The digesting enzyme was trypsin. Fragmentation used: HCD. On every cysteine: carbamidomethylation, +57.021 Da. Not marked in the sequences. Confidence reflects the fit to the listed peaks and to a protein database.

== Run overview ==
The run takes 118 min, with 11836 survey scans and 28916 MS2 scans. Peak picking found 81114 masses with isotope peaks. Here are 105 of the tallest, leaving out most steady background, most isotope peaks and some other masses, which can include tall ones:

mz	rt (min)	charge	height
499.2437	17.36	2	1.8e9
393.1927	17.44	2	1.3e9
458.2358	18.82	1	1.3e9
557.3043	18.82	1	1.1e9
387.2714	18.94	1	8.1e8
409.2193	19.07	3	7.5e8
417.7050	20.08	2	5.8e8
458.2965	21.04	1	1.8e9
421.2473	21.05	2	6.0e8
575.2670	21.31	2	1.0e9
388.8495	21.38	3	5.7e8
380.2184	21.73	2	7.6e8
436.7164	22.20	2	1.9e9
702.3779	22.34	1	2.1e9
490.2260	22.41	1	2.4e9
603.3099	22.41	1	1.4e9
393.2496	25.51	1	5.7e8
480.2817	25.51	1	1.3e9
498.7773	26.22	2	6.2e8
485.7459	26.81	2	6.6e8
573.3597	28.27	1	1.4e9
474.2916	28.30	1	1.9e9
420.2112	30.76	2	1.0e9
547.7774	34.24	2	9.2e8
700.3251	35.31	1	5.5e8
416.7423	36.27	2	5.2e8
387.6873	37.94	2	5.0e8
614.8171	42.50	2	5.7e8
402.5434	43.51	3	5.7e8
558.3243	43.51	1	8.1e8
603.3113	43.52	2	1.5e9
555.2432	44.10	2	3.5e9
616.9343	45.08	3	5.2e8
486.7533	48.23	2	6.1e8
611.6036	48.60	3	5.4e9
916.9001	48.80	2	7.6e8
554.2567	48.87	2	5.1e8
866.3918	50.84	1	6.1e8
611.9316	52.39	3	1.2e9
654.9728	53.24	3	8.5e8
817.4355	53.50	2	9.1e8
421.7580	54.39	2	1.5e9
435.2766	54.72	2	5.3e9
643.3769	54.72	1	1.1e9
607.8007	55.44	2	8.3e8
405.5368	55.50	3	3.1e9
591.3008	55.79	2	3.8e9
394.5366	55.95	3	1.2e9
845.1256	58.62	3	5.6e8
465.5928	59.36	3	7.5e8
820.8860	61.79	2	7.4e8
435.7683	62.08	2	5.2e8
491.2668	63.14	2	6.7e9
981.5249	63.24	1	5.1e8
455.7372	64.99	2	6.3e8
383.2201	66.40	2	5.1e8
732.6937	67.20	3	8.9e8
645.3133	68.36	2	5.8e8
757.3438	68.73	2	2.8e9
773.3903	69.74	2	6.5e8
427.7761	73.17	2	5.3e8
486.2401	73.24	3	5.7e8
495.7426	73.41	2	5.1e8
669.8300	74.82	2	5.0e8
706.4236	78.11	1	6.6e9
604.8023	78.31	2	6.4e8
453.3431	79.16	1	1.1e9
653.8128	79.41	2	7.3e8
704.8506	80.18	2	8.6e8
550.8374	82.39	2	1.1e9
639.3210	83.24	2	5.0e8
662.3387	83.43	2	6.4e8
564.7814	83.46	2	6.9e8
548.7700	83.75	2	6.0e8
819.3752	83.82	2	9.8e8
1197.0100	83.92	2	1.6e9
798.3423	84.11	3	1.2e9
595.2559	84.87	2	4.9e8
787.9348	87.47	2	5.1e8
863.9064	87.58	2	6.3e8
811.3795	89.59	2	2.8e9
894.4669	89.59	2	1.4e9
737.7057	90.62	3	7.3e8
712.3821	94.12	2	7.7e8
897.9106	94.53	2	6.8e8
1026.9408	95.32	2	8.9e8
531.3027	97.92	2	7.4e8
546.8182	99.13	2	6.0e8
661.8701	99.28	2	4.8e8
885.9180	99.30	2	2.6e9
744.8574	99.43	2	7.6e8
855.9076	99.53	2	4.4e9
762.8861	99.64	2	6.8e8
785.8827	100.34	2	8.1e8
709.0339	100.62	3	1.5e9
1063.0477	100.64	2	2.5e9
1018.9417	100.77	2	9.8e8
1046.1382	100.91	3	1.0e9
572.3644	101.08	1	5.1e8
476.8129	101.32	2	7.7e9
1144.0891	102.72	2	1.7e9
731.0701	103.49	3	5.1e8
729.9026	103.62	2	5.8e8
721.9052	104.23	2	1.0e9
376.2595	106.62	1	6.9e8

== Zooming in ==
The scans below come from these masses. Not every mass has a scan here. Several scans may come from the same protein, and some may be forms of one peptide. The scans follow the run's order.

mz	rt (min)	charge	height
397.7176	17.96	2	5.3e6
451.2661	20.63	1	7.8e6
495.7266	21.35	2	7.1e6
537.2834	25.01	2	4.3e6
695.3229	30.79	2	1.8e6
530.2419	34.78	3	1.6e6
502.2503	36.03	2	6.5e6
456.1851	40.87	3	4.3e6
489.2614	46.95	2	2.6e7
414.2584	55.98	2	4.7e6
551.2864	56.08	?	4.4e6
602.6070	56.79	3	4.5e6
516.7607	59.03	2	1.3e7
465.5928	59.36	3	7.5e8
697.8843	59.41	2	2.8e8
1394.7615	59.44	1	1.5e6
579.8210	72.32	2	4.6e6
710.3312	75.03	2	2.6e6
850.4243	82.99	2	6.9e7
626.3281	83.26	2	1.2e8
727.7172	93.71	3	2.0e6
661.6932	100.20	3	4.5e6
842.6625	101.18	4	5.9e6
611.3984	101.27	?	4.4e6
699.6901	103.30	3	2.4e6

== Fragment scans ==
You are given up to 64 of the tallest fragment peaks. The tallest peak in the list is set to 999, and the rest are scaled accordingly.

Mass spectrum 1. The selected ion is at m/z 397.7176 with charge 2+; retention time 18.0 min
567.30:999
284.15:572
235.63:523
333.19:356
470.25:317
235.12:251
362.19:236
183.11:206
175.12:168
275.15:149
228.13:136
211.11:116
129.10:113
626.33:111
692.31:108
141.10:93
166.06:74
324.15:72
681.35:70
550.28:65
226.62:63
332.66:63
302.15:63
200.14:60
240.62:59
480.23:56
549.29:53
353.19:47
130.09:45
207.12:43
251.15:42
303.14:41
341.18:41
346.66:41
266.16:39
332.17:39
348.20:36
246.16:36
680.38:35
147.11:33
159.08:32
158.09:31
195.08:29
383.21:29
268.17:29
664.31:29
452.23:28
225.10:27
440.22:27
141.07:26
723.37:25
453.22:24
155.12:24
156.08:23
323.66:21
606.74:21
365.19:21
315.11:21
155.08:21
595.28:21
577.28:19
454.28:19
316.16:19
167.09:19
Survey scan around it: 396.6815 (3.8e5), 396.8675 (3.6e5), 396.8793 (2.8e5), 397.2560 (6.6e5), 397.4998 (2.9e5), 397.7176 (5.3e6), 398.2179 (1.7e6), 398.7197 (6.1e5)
Peaks accounted for: 175.12 -> y1+ +R, 246.16 -> y2+ +A, 333.19 -> y3+ +S, 470.25 -> y4+ +H, 235.63 -> y4++, 567.30 -> y5+ +P, 284.15 -> y5++, 681.35 -> y6+ +N, 341.18 -> y6++, 228.13 -> b2+ +IN, 158.09 -> y1-NH3+, 316.16 -> y3-NH3+, 452.23 -> y4-H2O+, 453.22 -> y4-NH3+, 226.62 -> y4-H2O++, 549.29 -> y5-H2O+, 550.28 -> y5-NH3+, 275.15 -> y5-H2O++, 664.31 -> y6-NH3+, 332.17 -> y6-H2O++, 332.66 -> y6-NH3++, 211.11 -> b2-NH3+, 200.14 -> a2+, 141.07 -> int(SA-H2O), 159.08 -> int(SA), 207.12 -> int(PH-CO), 225.10 -> int(HS), 235.12 -> int(PH)
First choice: INPHSAR - confident, 99%

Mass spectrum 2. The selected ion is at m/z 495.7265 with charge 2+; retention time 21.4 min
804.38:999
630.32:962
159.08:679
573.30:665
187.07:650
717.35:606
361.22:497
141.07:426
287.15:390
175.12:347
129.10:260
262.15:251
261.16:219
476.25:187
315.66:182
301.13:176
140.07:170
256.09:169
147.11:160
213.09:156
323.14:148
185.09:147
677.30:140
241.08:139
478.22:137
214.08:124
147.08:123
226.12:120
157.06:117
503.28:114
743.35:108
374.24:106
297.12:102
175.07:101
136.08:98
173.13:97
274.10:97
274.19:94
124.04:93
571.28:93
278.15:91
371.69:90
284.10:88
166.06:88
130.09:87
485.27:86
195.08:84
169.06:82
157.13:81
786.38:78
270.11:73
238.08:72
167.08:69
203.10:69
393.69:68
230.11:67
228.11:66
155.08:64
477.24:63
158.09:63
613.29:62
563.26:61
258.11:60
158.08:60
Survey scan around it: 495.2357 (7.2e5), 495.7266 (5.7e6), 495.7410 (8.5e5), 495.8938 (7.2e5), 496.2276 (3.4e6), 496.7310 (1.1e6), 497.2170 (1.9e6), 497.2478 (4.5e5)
Peaks accounted for: 175.12 -> y1+ +R, 262.15 -> y2+ +S, 361.22 -> y3+ +V, 476.25 -> y4+ +D, 573.30 -> y5+ +P, 287.15 -> y5++, 630.32 -> y6+ +G, 315.66 -> y6++, 717.35 -> y7+ +S, 804.38 -> y8+ +S, 187.07 -> b2+ +GE, 274.10 -> b3+ +S, 158.09 -> y1-NH3+, 613.29 -> y6-NH3+, 786.38 -> y8-H2O+, 393.69 -> y8-H2O++, 169.06 -> b2-H2O+, 256.09 -> b3-H2O+, 159.08 -> a2+, 147.08 -> int(SS-CO), 155.08 -> int(GP), 157.06 -> int(SS-H2O), 175.07 -> int(SS), 185.09 -> int(PD-CO), 213.09 -> int(PD), 270.11 -> int(GPD)
First choice: GESSGPDVSR - confident, 99%

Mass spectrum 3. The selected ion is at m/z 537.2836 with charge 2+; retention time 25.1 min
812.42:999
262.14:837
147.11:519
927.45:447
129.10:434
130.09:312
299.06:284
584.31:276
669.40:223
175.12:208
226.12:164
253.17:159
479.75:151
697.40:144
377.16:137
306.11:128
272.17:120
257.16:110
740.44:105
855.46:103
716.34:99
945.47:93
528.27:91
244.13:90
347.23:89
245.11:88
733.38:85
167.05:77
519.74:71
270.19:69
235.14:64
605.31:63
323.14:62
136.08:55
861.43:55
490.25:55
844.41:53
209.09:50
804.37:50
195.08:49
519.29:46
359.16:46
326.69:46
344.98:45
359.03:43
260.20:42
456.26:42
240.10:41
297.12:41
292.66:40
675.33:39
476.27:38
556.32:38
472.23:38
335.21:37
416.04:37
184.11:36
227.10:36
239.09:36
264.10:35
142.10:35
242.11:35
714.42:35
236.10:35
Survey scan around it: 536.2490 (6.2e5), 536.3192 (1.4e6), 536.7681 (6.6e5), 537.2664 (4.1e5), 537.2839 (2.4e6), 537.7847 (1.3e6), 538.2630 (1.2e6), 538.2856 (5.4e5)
Peaks accounted for: 147.11 -> y1+ +K, 262.14 -> y2+ +D, 377.16 -> y3+ +D, 490.25 -> y4+ +L, 675.33 -> y6+ +GQ, 804.37 -> y7+ +E, 270.19 -> b2+ +LR, 456.26 -> b4+ +EG, 584.31 -> b5+ +Q, 292.66 -> b5++, 697.40 -> b6+ +L, 812.42 -> b7+ +D, 927.45 -> b8+ +D, 129.10 -> y1-H2O+, 130.09 -> y1-NH3+, 244.13 -> y2-H2O+, 245.11 -> y2-NH3+, 359.16 -> y3-H2O+, 472.23 -> y8-NH3++, 253.17 -> b2-NH3+, 556.32 -> a5+, 669.40 -> a6+, 528.27 -> parent-H2O++
First choice: LREGQLDDK - confident, 99%

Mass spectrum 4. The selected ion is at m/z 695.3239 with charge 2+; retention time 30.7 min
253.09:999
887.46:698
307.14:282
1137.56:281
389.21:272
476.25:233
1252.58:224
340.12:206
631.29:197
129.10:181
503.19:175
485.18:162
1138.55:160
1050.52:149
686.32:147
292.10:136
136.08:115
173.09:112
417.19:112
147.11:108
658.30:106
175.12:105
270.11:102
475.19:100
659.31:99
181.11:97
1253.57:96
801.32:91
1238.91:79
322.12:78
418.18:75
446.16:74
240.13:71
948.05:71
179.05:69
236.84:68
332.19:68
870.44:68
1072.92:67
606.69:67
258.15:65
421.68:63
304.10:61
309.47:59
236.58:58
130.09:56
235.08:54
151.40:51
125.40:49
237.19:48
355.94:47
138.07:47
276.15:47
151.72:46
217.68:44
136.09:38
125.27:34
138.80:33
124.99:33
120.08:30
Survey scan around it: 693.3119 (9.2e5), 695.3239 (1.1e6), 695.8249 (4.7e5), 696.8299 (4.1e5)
Peaks accounted for: 147.11 -> y1+ +K, 332.19 -> y3+ +GQ, 389.21 -> y4+ +G, 476.25 -> y5+ +S, 887.46 -> y9+, 1050.52 -> y10+ +Y, 1137.56 -> y11+ +S, 1252.58 -> y12+ +D, 253.09 -> b2+ +HD, 340.12 -> b3+ +S, 503.19 -> b4+ +Y, 801.32 -> b7+ +P[Oxidation]AN, 129.10 -> y1-H2O+, 130.09 -> y1-NH3+, 258.15 -> y2-NH3+, 870.44 -> y9-NH3+, 235.08 -> b2-H2O+, 322.12 -> b3-H2O+, 485.18 -> b4-H2O+, 475.19 -> a4+, 686.32 -> parent-H2O++, 136.08 -> imm Y
First choice: HDSYP[Oxidation]ANLSGGQK - leaning, 70%

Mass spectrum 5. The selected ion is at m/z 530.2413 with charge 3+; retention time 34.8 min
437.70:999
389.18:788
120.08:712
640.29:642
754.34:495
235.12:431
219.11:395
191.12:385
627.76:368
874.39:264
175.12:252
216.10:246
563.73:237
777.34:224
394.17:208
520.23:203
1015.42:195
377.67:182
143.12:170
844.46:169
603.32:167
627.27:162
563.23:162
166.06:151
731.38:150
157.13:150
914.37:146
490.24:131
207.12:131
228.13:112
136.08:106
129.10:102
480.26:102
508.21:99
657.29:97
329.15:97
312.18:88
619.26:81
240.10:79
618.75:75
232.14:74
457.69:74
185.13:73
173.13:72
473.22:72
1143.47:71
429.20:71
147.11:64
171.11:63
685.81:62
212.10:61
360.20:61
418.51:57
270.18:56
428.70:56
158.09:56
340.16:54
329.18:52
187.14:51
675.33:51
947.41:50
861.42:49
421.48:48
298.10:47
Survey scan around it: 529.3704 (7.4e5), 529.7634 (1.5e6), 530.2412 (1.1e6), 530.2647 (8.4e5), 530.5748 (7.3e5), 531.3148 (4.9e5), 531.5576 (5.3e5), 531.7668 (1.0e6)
Peaks accounted for: 175.12 -> y1+ +R, 232.14 -> y2+ +G, 360.20 -> y3+ +Q, 520.23 -> y4+ +C, 657.29 -> y5+ +H, 329.15 -> y5++, 754.34 -> y6+ +P, 377.67 -> y6++, 914.37 -> y7+ +C, 457.69 -> y7++, 1015.42 -> y8+ +T, 508.21 -> y8++, 1143.47 -> y9+ +Q, 685.81 -> y11++ +VQ, 219.11 -> b2+ +FA, 158.09 -> y1-NH3+, 563.23 -> y9-H2O++, 563.73 -> y9-NH3++, 627.27 -> y10-H2O++, 627.76 -> y10-NH3++, 191.12 -> a2+, 143.12 -> int(AV-CO), 171.11 -> int(AV), 207.12 -> int(PH-CO), 228.13 -> int(VQ), 235.12 -> int(PH), 298.10 -> int(HC), 120.08 -> imm F
First choice: FAVQQTCPHCQGR - confident, 99%

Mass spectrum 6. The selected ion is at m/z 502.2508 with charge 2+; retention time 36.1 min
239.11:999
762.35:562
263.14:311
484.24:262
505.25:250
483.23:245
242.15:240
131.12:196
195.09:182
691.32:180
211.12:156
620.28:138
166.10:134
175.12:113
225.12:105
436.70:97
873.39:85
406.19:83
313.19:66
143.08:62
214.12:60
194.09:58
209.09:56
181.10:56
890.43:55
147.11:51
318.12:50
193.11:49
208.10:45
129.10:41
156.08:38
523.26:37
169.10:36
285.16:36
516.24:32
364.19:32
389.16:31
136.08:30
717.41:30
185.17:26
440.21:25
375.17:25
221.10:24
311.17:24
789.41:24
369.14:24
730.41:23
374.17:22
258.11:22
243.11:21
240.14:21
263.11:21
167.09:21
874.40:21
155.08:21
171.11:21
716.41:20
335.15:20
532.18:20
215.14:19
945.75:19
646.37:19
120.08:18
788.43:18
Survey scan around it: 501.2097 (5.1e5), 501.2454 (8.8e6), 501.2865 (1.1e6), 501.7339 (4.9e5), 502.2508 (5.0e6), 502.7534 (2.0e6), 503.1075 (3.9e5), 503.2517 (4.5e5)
Peaks accounted for: 175.12 -> y1+ +R, 335.15 -> y2+ +C, 406.19 -> y3+ +A, 505.25 -> y4+ +V, 620.28 -> y5+ +D, 691.32 -> y6+ +A, 762.35 -> y7+ +A, 242.15 -> b2+ +LQ, 313.19 -> b3+ +A, 318.12 -> y2-NH3+, 389.16 -> y3-NH3+, 873.39 -> y8-NH3+, 436.70 -> y8-H2O++, 225.12 -> b2-NH3+, 258.11 -> int(AAD)
First choice: LQAADVACR - confident, 99%

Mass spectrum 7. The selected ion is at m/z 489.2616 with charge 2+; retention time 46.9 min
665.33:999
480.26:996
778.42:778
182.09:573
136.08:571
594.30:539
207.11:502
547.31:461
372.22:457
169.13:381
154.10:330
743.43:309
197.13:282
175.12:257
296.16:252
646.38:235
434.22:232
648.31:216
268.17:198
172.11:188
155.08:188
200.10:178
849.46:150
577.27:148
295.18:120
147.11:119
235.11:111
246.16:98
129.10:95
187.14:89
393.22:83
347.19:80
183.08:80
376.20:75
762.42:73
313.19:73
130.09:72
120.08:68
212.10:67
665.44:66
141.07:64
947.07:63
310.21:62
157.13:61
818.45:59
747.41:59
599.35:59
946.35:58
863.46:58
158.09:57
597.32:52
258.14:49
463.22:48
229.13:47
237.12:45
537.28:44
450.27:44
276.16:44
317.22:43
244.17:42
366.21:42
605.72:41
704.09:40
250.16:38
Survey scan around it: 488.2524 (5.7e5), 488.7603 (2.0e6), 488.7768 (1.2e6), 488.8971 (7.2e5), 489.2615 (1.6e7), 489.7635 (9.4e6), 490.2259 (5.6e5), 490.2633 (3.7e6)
Peaks accounted for: 175.12 -> y1+ +R, 246.16 -> y2+ +A, 393.22 -> y3+ +F, 480.26 -> y4+ +S, 594.30 -> y5+ +N, 665.33 -> y6+ +A, 778.42 -> y7+ +I, 849.46 -> y8+ +A, 200.10 -> b2+ +QA, 313.19 -> b3+ +I, 158.09 -> y1-NH3+, 229.13 -> y2-NH3+, 376.20 -> y3-NH3+, 463.22 -> y4-NH3+, 577.27 -> y5-NH3+, 648.31 -> y6-NH3+, 182.09 -> b2-H2O+, 183.08 -> b2-NH3+, 295.18 -> b3-H2O+, 296.16 -> b3-NH3+, 366.21 -> b4-H2O+, 172.11 -> a2+, 207.11 -> int(SF-CO), 235.11 -> int(SF), 120.08 -> imm F
First choice: QAIANSFAR - confident, 99%

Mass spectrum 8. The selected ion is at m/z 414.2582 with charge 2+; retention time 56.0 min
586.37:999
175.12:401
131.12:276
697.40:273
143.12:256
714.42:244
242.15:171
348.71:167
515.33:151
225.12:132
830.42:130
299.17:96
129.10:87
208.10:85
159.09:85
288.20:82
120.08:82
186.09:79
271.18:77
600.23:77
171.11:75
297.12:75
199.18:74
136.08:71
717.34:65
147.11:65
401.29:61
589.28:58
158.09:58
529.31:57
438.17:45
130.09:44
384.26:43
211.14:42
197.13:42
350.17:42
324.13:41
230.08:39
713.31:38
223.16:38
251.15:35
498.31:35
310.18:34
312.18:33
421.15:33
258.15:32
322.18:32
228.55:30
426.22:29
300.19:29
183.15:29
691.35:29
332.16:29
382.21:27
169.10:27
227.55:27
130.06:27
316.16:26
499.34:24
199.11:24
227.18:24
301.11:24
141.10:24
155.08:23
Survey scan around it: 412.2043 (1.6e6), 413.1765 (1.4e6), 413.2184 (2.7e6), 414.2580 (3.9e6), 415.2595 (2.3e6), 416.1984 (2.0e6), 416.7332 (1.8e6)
Peaks accounted for: 175.12 -> y1+ +R, 288.20 -> y2+ +L, 401.29 -> y3+ +L, 515.33 -> y4+ +N, 586.37 -> y5+ +A, 714.42 -> y6+ +Q, 242.15 -> b2+ +LQ, 158.09 -> y1-NH3+, 271.18 -> y2-NH3+, 384.26 -> y3-NH3+, 498.31 -> y4-NH3+, 697.40 -> y6-NH3+, 225.12 -> b2-NH3+, 186.09 -> int(AN), 199.18 -> int(LL-CO), 227.18 -> int(LL), 299.17 -> int(ANL)
First choice: LQANLLR - confident, 99%
Likely co-fragmented peptide: VAVNDAHLLQYNHR [z=4] - 171.11 -> b2+, 312.18 -> y2+, 426.22 -> y3+, 589.28 -> y4+, 717.34 -> y5+, 830.42 -> y6+

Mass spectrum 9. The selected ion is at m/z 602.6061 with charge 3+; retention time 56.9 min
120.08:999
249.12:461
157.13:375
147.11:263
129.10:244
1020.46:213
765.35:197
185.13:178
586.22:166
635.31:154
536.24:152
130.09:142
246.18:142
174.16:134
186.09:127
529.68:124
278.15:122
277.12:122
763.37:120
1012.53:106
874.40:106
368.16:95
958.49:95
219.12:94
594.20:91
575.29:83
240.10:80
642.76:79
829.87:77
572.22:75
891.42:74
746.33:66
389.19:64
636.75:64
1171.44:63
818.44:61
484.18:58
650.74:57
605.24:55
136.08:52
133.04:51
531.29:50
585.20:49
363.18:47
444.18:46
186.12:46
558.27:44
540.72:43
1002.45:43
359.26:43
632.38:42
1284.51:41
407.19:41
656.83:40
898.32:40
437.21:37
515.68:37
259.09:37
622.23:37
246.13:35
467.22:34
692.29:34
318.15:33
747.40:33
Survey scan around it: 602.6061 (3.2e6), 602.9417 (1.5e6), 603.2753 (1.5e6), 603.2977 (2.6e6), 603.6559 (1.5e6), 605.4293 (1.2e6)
Peaks accounted for: 147.11 -> y1+ +K, 246.18 -> y2+ +V, 359.26 -> y3+ +L, 632.38 -> y5+ +CL, 747.40 -> y6+ +D, 818.44 -> y7+ +A, 1012.53 -> y9+ +GH, 575.29 -> y10++ +H, 656.83 -> y11++ +Y, 765.35 -> y13++ +GC, 829.87 -> y14++ +E, 277.12 -> b2+ +FE, 129.10 -> y1-H2O+, 130.09 -> y1-NH3+, 249.12 -> a2+, 120.08 -> imm F, 133.04 -> imm C(cam), 136.08 -> imm Y
First choice: FEGCYHGHADCLLVK - confident, 99%
Likely co-fragmented peptide: ALEQQVEEMK [z=2] - 185.13 -> b2+, 278.15 -> y2+, 407.19 -> y3+, 536.24 -> y4+, 635.31 -> y5+, 763.37 -> y6+, 891.42 -> y7+, 1020.46 -> y8+

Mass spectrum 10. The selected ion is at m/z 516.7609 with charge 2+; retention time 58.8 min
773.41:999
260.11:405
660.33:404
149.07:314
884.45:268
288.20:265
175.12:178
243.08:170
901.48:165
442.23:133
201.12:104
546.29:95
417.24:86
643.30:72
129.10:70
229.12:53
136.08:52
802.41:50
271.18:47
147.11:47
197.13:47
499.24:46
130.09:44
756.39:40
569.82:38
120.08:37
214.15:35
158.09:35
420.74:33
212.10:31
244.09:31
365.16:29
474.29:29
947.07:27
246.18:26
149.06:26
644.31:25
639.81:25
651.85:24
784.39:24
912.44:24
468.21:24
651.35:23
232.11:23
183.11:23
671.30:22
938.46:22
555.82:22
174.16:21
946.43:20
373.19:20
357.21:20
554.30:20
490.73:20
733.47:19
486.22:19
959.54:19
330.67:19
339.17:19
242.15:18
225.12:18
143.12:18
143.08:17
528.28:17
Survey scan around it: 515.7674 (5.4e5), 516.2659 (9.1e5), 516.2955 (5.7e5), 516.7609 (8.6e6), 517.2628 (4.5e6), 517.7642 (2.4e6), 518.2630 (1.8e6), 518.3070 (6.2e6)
Peaks accounted for: 175.12 -> y1+ +R, 288.20 -> y2+ +L, 417.24 -> y3+ +E, 546.29 -> y4+ +E, 660.33 -> y5+ +N, 330.67 -> y5++, 773.41 -> y6+ +L, 901.48 -> y7+ +Q, 260.11 -> b2+ +MQ, 373.19 -> b3+ +L, 158.09 -> y1-NH3+, 271.18 -> y2-NH3+, 528.28 -> y4-H2O+, 643.30 -> y5-NH3+, 756.39 -> y6-NH3+, 884.45 -> y7-NH3+, 442.23 -> y7-H2O++, 243.08 -> b2-NH3+, 232.11 -> a2+, 214.15 -> int(QL-CO), 242.15 -> int(QL), 244.09 -> int(NE), 486.22 -> int(LNEE)
First choice: MQLNEELR - confident, 99%

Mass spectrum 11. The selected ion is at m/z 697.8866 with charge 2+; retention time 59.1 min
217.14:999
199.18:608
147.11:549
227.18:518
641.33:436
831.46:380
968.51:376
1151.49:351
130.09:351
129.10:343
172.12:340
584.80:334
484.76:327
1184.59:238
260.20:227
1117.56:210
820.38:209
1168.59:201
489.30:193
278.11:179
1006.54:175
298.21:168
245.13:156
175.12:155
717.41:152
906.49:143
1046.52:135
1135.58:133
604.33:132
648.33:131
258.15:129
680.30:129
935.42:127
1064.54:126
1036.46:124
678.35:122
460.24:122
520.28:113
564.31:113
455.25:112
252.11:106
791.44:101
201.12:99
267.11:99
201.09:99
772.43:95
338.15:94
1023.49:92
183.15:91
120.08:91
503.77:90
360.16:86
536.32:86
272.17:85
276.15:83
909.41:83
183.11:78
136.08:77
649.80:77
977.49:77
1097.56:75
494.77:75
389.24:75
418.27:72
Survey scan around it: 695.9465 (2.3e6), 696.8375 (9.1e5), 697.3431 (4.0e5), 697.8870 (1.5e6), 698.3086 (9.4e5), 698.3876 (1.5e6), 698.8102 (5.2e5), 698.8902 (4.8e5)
Peaks accounted for: nothing assigned
First choice: unassigned

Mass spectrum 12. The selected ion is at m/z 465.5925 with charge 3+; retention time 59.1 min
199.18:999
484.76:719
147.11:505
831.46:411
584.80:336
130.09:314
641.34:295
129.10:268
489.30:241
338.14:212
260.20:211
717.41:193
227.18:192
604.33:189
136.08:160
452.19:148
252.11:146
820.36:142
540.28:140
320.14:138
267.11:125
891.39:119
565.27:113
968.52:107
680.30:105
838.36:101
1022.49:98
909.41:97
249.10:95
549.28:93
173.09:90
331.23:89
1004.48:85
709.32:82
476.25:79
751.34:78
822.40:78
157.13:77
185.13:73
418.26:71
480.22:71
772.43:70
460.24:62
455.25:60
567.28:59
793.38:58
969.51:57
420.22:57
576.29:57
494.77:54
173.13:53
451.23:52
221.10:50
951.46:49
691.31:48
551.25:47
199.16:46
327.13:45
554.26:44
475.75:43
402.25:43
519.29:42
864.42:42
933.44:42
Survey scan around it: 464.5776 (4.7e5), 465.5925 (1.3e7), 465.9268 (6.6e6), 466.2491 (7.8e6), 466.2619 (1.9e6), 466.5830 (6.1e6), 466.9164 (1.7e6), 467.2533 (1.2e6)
Peaks accounted for: 147.11 -> y1+ +K, 260.20 -> y2+ +I, 331.23 -> y3+ +A, 418.26 -> y4+ +S, 489.30 -> y5+ +A, 604.33 -> y6+ +D, 717.41 -> y7+ +L, 831.46 -> y8+ +N, 484.76 -> y9++ +H, 584.80 -> y11++ +GE[Methyl], 641.34 -> y12++ +L, 227.18 -> b2+ +LL, 129.10 -> y1-H2O+, 130.09 -> y1-NH3+, 475.75 -> y9-H2O++, 476.25 -> y9-NH3++, 576.29 -> y11-NH3++, 199.18 -> a2+, 157.13 -> int(AI-CO), 185.13 -> int(AI), 252.11 -> int(HN), 320.14 -> int(GE[Methyl]H-H2O), 338.14 -> int(GE[Methyl]H), 451.23 -> int(LGE[Methyl]H), 452.19 -> int(GE[Methyl]HN), 480.22 -> int(HNLD)
First choice: LLGE[Methyl]HNLDASAIK - fairly confident, 85%

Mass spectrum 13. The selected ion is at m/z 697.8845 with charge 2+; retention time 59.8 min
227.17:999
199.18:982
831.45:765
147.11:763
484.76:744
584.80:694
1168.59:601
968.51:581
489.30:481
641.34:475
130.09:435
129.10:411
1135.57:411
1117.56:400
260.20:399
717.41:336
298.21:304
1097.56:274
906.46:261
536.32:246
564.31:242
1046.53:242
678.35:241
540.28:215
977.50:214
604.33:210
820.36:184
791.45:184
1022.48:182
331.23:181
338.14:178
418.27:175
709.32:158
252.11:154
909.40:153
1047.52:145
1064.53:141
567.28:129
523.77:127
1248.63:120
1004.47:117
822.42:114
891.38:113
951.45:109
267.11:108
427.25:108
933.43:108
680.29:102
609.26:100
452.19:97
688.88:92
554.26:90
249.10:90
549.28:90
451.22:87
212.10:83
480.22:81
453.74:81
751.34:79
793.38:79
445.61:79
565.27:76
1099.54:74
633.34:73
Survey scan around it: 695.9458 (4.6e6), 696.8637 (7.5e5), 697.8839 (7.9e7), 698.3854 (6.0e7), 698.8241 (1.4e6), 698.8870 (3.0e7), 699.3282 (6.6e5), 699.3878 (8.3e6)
The same neutral mass and time as scan 12, whose y4+, y5+, y6+, y7+, y8+, y9++, y11++ and y12++ are here too. So it is probably the same peptide, though this scan can't settle it alone.
Peaks accounted for: nothing assigned
First choice: no confident match

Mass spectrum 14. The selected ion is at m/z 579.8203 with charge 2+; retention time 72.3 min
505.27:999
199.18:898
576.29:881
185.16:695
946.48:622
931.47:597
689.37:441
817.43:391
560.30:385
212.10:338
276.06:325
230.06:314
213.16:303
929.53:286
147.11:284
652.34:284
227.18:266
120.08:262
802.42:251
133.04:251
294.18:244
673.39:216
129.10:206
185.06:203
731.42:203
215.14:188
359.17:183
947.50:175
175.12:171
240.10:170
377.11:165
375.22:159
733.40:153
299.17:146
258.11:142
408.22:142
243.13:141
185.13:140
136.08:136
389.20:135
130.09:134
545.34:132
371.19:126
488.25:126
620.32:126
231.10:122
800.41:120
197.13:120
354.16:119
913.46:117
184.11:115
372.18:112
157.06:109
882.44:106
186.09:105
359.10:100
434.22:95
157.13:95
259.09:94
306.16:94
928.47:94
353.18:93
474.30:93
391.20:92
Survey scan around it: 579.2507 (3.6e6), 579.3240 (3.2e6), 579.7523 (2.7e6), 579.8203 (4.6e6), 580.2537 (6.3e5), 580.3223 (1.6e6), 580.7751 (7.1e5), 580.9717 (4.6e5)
Peaks accounted for: 175.12 -> y1+ +R, 306.16 -> y2+ +M, 434.22 -> y3+ +Q, 576.29 -> y5+ +AA, 689.37 -> y6+ +I, 817.43 -> y7+ +Q, 946.48 -> y8+ +E, 213.16 -> b2+ +VL, 800.41 -> y7-NH3+, 928.47 -> y8-H2O+, 185.16 -> a2+, 353.18 -> int(LEQ-H2O), 371.19 -> int(LEQ)
First choice: VLEQIAAQMR - confident, 99%
Likely co-fragmented peptide: CDTEFPNFK [z=2] - 147.11 -> y1+, 276.06 -> b2+, 294.18 -> y2+, 377.11 -> b3+, 408.22 -> y3+, 505.27 -> y4+, 652.34 -> y5+, 882.44 -> y7+

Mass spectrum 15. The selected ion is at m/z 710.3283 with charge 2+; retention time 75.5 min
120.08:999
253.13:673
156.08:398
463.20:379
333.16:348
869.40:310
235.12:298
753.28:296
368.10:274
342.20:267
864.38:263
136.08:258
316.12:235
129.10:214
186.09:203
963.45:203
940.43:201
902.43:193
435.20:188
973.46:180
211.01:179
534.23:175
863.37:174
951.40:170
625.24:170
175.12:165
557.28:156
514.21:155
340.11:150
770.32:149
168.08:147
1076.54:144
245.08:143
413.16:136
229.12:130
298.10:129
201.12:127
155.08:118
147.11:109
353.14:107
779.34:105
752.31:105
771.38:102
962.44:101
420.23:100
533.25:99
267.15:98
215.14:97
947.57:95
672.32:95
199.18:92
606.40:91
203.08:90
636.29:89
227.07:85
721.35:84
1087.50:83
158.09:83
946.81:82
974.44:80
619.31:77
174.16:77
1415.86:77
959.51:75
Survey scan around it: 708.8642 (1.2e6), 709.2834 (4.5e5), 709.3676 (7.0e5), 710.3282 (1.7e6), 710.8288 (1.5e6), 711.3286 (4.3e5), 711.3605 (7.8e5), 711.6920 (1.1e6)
Peaks accounted for: 156.08 -> y1+ +H, 253.13 -> y2+ +P, 413.16 -> y3+ +C, 514.21 -> y4+ +T, 770.32 -> y6+ +QQ, 869.40 -> y7+ +V, 435.20 -> y7++, 940.43 -> y8+ +A, 1087.50 -> y9+ +F, 186.09 -> b2+ +QG, 333.16 -> b3+ +F, 235.12 -> y2-H2O+, 625.24 -> y5-NH3+, 752.31 -> y6-H2O+, 168.08 -> b2-H2O+, 463.20 -> b4-NH3+, 533.25 -> b5-H2O+, 534.23 -> b5-NH3+, 158.09 -> a2+, 120.08 -> imm F
First choice: QGFFAVQQTCPH - confident, 99%

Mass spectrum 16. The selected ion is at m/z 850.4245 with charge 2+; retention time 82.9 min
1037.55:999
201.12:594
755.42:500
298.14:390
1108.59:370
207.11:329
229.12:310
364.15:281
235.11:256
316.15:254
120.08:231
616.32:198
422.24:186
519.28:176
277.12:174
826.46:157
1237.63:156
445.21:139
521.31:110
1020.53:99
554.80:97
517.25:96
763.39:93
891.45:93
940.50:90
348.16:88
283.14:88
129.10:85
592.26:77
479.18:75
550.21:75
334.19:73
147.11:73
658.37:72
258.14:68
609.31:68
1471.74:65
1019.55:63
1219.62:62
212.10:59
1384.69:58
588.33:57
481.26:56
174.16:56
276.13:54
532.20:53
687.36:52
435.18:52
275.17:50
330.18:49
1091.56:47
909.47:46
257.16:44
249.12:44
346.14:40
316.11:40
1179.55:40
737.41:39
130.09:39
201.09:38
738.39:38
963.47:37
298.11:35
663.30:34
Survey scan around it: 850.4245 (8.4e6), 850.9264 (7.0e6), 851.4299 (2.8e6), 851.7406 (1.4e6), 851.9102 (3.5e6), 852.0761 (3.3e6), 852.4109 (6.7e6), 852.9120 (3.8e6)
Peaks accounted for: nothing assigned
First choice: none found

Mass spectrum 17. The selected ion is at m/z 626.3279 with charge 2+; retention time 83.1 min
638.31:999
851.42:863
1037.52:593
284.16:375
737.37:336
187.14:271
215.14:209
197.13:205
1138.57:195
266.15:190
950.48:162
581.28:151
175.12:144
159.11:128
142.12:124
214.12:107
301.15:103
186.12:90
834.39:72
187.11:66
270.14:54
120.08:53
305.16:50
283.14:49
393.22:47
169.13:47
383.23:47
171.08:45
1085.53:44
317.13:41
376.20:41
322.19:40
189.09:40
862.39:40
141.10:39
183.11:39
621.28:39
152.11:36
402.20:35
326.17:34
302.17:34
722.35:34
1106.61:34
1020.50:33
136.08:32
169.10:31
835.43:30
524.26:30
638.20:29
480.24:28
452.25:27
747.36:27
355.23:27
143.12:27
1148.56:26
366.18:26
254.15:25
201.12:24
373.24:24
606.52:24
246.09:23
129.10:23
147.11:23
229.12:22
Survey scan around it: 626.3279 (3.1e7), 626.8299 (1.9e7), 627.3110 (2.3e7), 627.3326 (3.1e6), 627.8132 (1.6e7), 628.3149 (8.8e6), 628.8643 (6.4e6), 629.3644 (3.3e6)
Peaks accounted for: 175.12 -> y1+ +R, 322.19 -> y2+ +F, 393.22 -> y3+ +A, 524.26 -> y4+ +M, 581.28 -> y5+ +G, 638.31 -> y6+ +G, 376.20 -> y7++ +I, 201.12 -> b2+ +VT, 305.16 -> y2-NH3+, 621.28 -> y6-NH3+, 183.11 -> b2-H2O+, 270.14 -> b3-H2O+, 246.09 -> int(GGM), 283.14 -> int(SVN-H2O), 301.15 -> int(SVN), 317.13 -> int(GGMA), 402.20 -> int(TSVN), 120.08 -> imm F
First choice: VTSVNIGGMAFR - confident, 99%

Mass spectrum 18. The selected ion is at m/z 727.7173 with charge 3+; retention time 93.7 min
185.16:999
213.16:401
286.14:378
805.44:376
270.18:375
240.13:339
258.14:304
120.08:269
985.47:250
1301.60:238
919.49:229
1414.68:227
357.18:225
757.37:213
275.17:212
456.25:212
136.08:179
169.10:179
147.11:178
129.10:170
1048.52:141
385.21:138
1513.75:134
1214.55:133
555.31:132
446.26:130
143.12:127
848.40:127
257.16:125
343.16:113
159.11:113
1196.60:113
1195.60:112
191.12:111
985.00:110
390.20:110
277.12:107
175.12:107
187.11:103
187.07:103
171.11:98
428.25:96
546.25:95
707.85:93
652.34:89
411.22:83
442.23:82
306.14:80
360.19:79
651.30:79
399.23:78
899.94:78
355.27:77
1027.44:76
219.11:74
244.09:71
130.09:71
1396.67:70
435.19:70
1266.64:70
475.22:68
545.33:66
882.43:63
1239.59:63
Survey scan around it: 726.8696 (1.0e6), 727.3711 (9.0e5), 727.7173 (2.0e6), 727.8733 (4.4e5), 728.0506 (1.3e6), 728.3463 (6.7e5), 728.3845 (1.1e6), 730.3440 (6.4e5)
Peaks accounted for: nothing assigned
First choice: unidentified

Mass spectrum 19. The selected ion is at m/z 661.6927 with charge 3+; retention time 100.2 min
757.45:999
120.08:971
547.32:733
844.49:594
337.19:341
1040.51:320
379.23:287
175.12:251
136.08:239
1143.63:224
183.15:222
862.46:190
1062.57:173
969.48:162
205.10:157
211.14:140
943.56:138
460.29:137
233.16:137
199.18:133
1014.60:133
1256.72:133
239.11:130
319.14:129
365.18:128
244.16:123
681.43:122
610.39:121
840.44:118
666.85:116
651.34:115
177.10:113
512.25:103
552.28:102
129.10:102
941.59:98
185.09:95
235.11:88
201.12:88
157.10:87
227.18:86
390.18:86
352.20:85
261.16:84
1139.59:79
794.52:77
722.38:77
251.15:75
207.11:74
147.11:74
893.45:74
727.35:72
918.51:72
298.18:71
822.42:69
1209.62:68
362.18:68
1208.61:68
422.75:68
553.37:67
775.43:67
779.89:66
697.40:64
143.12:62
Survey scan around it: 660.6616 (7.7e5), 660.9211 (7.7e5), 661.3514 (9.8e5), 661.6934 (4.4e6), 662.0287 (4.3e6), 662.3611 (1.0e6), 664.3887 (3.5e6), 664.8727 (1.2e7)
Peaks accounted for: 175.12 -> y1+ +R, 460.29 -> y4+ +TLA, 547.32 -> y5+ +S, 757.45 -> y7+ +PL, 379.23 -> y7++, 844.49 -> y8+ +S, 422.75 -> y8++, 943.56 -> y9+ +V, 1014.60 -> y10+ +A, 1143.63 -> y11+ +E, 1256.72 -> y12+ +L, 697.40 -> y13++ +H, 918.51 -> y18++, 205.10 -> b2+ +FG, 319.14 -> b3+ +N, 390.18 -> b4+ +A, 727.35 -> b7+ +VTH, 840.44 -> b8+ +L, 969.48 -> b9+ +E, 1040.51 -> b10+ +A, 1139.59 -> b11+ +V, 822.42 -> b8-H2O+, 512.25 -> b10-NH3++, 1208.61 -> b12-H2O+, 177.10 -> a2+, 362.18 -> a4+, 157.10 -> int(SP-CO), 183.15 -> int(PL-CO), 185.09 -> int(SP), 201.12 -> int(VT), 211.14 -> int(PL), 239.11 -> int(TH), 251.15 -> int(HL), 298.18 -> int(SPL), 352.20 -> int(THL), 120.08 -> imm F, 1209.62 -> b12-H2O+ isotope
First choice: FGNAVTHLEAVSPLSTLAR - confident, 99%

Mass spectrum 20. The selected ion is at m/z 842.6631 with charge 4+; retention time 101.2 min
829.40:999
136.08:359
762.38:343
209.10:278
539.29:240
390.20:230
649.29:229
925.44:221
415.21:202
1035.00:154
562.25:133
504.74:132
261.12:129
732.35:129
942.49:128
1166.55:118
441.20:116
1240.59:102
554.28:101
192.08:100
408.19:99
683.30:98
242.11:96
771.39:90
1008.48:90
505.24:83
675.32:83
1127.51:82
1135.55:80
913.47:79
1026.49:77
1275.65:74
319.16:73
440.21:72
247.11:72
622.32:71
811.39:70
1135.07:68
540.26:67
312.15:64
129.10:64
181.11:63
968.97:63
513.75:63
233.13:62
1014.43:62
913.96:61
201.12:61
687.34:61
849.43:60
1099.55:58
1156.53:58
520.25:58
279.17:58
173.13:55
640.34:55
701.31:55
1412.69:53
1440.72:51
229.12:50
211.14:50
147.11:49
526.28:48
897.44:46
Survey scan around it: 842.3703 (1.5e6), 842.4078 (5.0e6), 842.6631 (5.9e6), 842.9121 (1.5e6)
Peaks accounted for: 147.11 -> y1+ +K, 319.16 -> y3+ +GD, 390.20 -> y4+ +A, 562.25 -> y6+ +GD, 675.32 -> y7+ +L, 732.35 -> y8+ +G, 829.40 -> y9+ +P, 415.21 -> y9++, 942.49 -> y10+ +I, 1275.65 -> y13+ +GYI, 913.96 -> y18++, 1135.55 -> y22++, 209.10 -> b2+ +AH, 520.25 -> b5+ +PDV, 649.29 -> b6+ +E, 762.38 -> b7+ +L, 925.44 -> b8+ +Y, 1026.49 -> b9+ +T, 513.75 -> b9++, 1156.53 -> b21++, 129.10 -> y1-H2O+, 811.39 -> y9-H2O+, 1008.48 -> b9-H2O+, 504.74 -> b9-H2O++, 540.26 -> b10-H2O++, 1166.55 -> b11-H2O+, 968.97 -> b18-H2O++, 181.11 -> a2+, 897.44 -> a8+, 173.13 -> int(SI-CO), 201.12 -> int(SI), 211.14 -> int(IP), 229.12 -> int(VE), 312.15 -> int(PDV), 440.21 -> int(PGLGD), 441.20 -> int(PDVE), 554.28 -> int(PDVEL), 136.08 -> imm Y
First choice: AHPDVELYTASIDKGLN[Deamidated]EHGYIIPGLGDAGDK isolated at M+1 - leaning, 75%; alternatively AHPDVELYTASIDKGLNEHGYIIPGLGDAGDK isolated at M+2 - doubtful, 10%
A deamidated peptide is hard to tell from a heavier isotope of the unmodified one.

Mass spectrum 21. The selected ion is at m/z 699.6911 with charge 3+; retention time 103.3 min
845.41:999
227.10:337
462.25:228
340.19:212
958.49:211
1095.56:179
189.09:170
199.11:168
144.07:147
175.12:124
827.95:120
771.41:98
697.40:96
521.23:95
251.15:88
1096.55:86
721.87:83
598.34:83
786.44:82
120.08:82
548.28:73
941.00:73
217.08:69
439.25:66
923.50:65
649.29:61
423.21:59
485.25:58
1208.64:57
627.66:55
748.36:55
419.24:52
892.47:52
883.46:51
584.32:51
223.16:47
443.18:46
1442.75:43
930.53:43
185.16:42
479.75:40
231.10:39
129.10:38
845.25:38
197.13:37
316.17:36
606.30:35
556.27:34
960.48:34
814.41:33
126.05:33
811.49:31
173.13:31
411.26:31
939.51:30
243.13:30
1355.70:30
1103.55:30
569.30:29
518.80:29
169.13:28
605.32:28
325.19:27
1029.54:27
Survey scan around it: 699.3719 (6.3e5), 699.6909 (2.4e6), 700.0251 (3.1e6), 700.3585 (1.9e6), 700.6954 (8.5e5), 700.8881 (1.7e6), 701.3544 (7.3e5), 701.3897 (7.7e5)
Peaks accounted for: nothing assigned
First choice: no confident match

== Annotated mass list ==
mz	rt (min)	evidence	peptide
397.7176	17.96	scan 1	INPHSAR
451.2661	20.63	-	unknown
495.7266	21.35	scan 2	GESSGPDVSR
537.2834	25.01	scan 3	LREGQLDDK
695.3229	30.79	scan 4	HDSYP[Oxidation]ANLSGGQK (uncertain)
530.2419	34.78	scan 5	FAVQQTCPHCQGR
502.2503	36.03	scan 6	LQAADVACR
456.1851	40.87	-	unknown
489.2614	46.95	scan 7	QAIANSFAR
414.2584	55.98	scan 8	LQANLLR
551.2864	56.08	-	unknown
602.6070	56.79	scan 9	FEGCYHGHADCLLVK
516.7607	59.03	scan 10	MQLNEELR
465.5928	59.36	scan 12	LLGE[Methyl]HNLDASAIK
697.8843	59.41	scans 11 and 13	unknown
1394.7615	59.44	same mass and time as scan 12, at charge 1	LLGE[Methyl]HNLDASAIK
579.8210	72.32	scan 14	VLEQIAAQMR
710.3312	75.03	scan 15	QGFFAVQQTCPH
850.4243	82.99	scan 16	unknown
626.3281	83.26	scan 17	VTSVNIGGMAFR
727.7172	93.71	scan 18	unknown
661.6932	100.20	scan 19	FGNAVTHLEAVSPLSTLAR
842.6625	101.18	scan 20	AHPDVELYTASIDKGLN[Deamidated]EHGYIIPGLGDAGDK isolated at M+1 (uncertain)
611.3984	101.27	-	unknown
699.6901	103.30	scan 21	unknown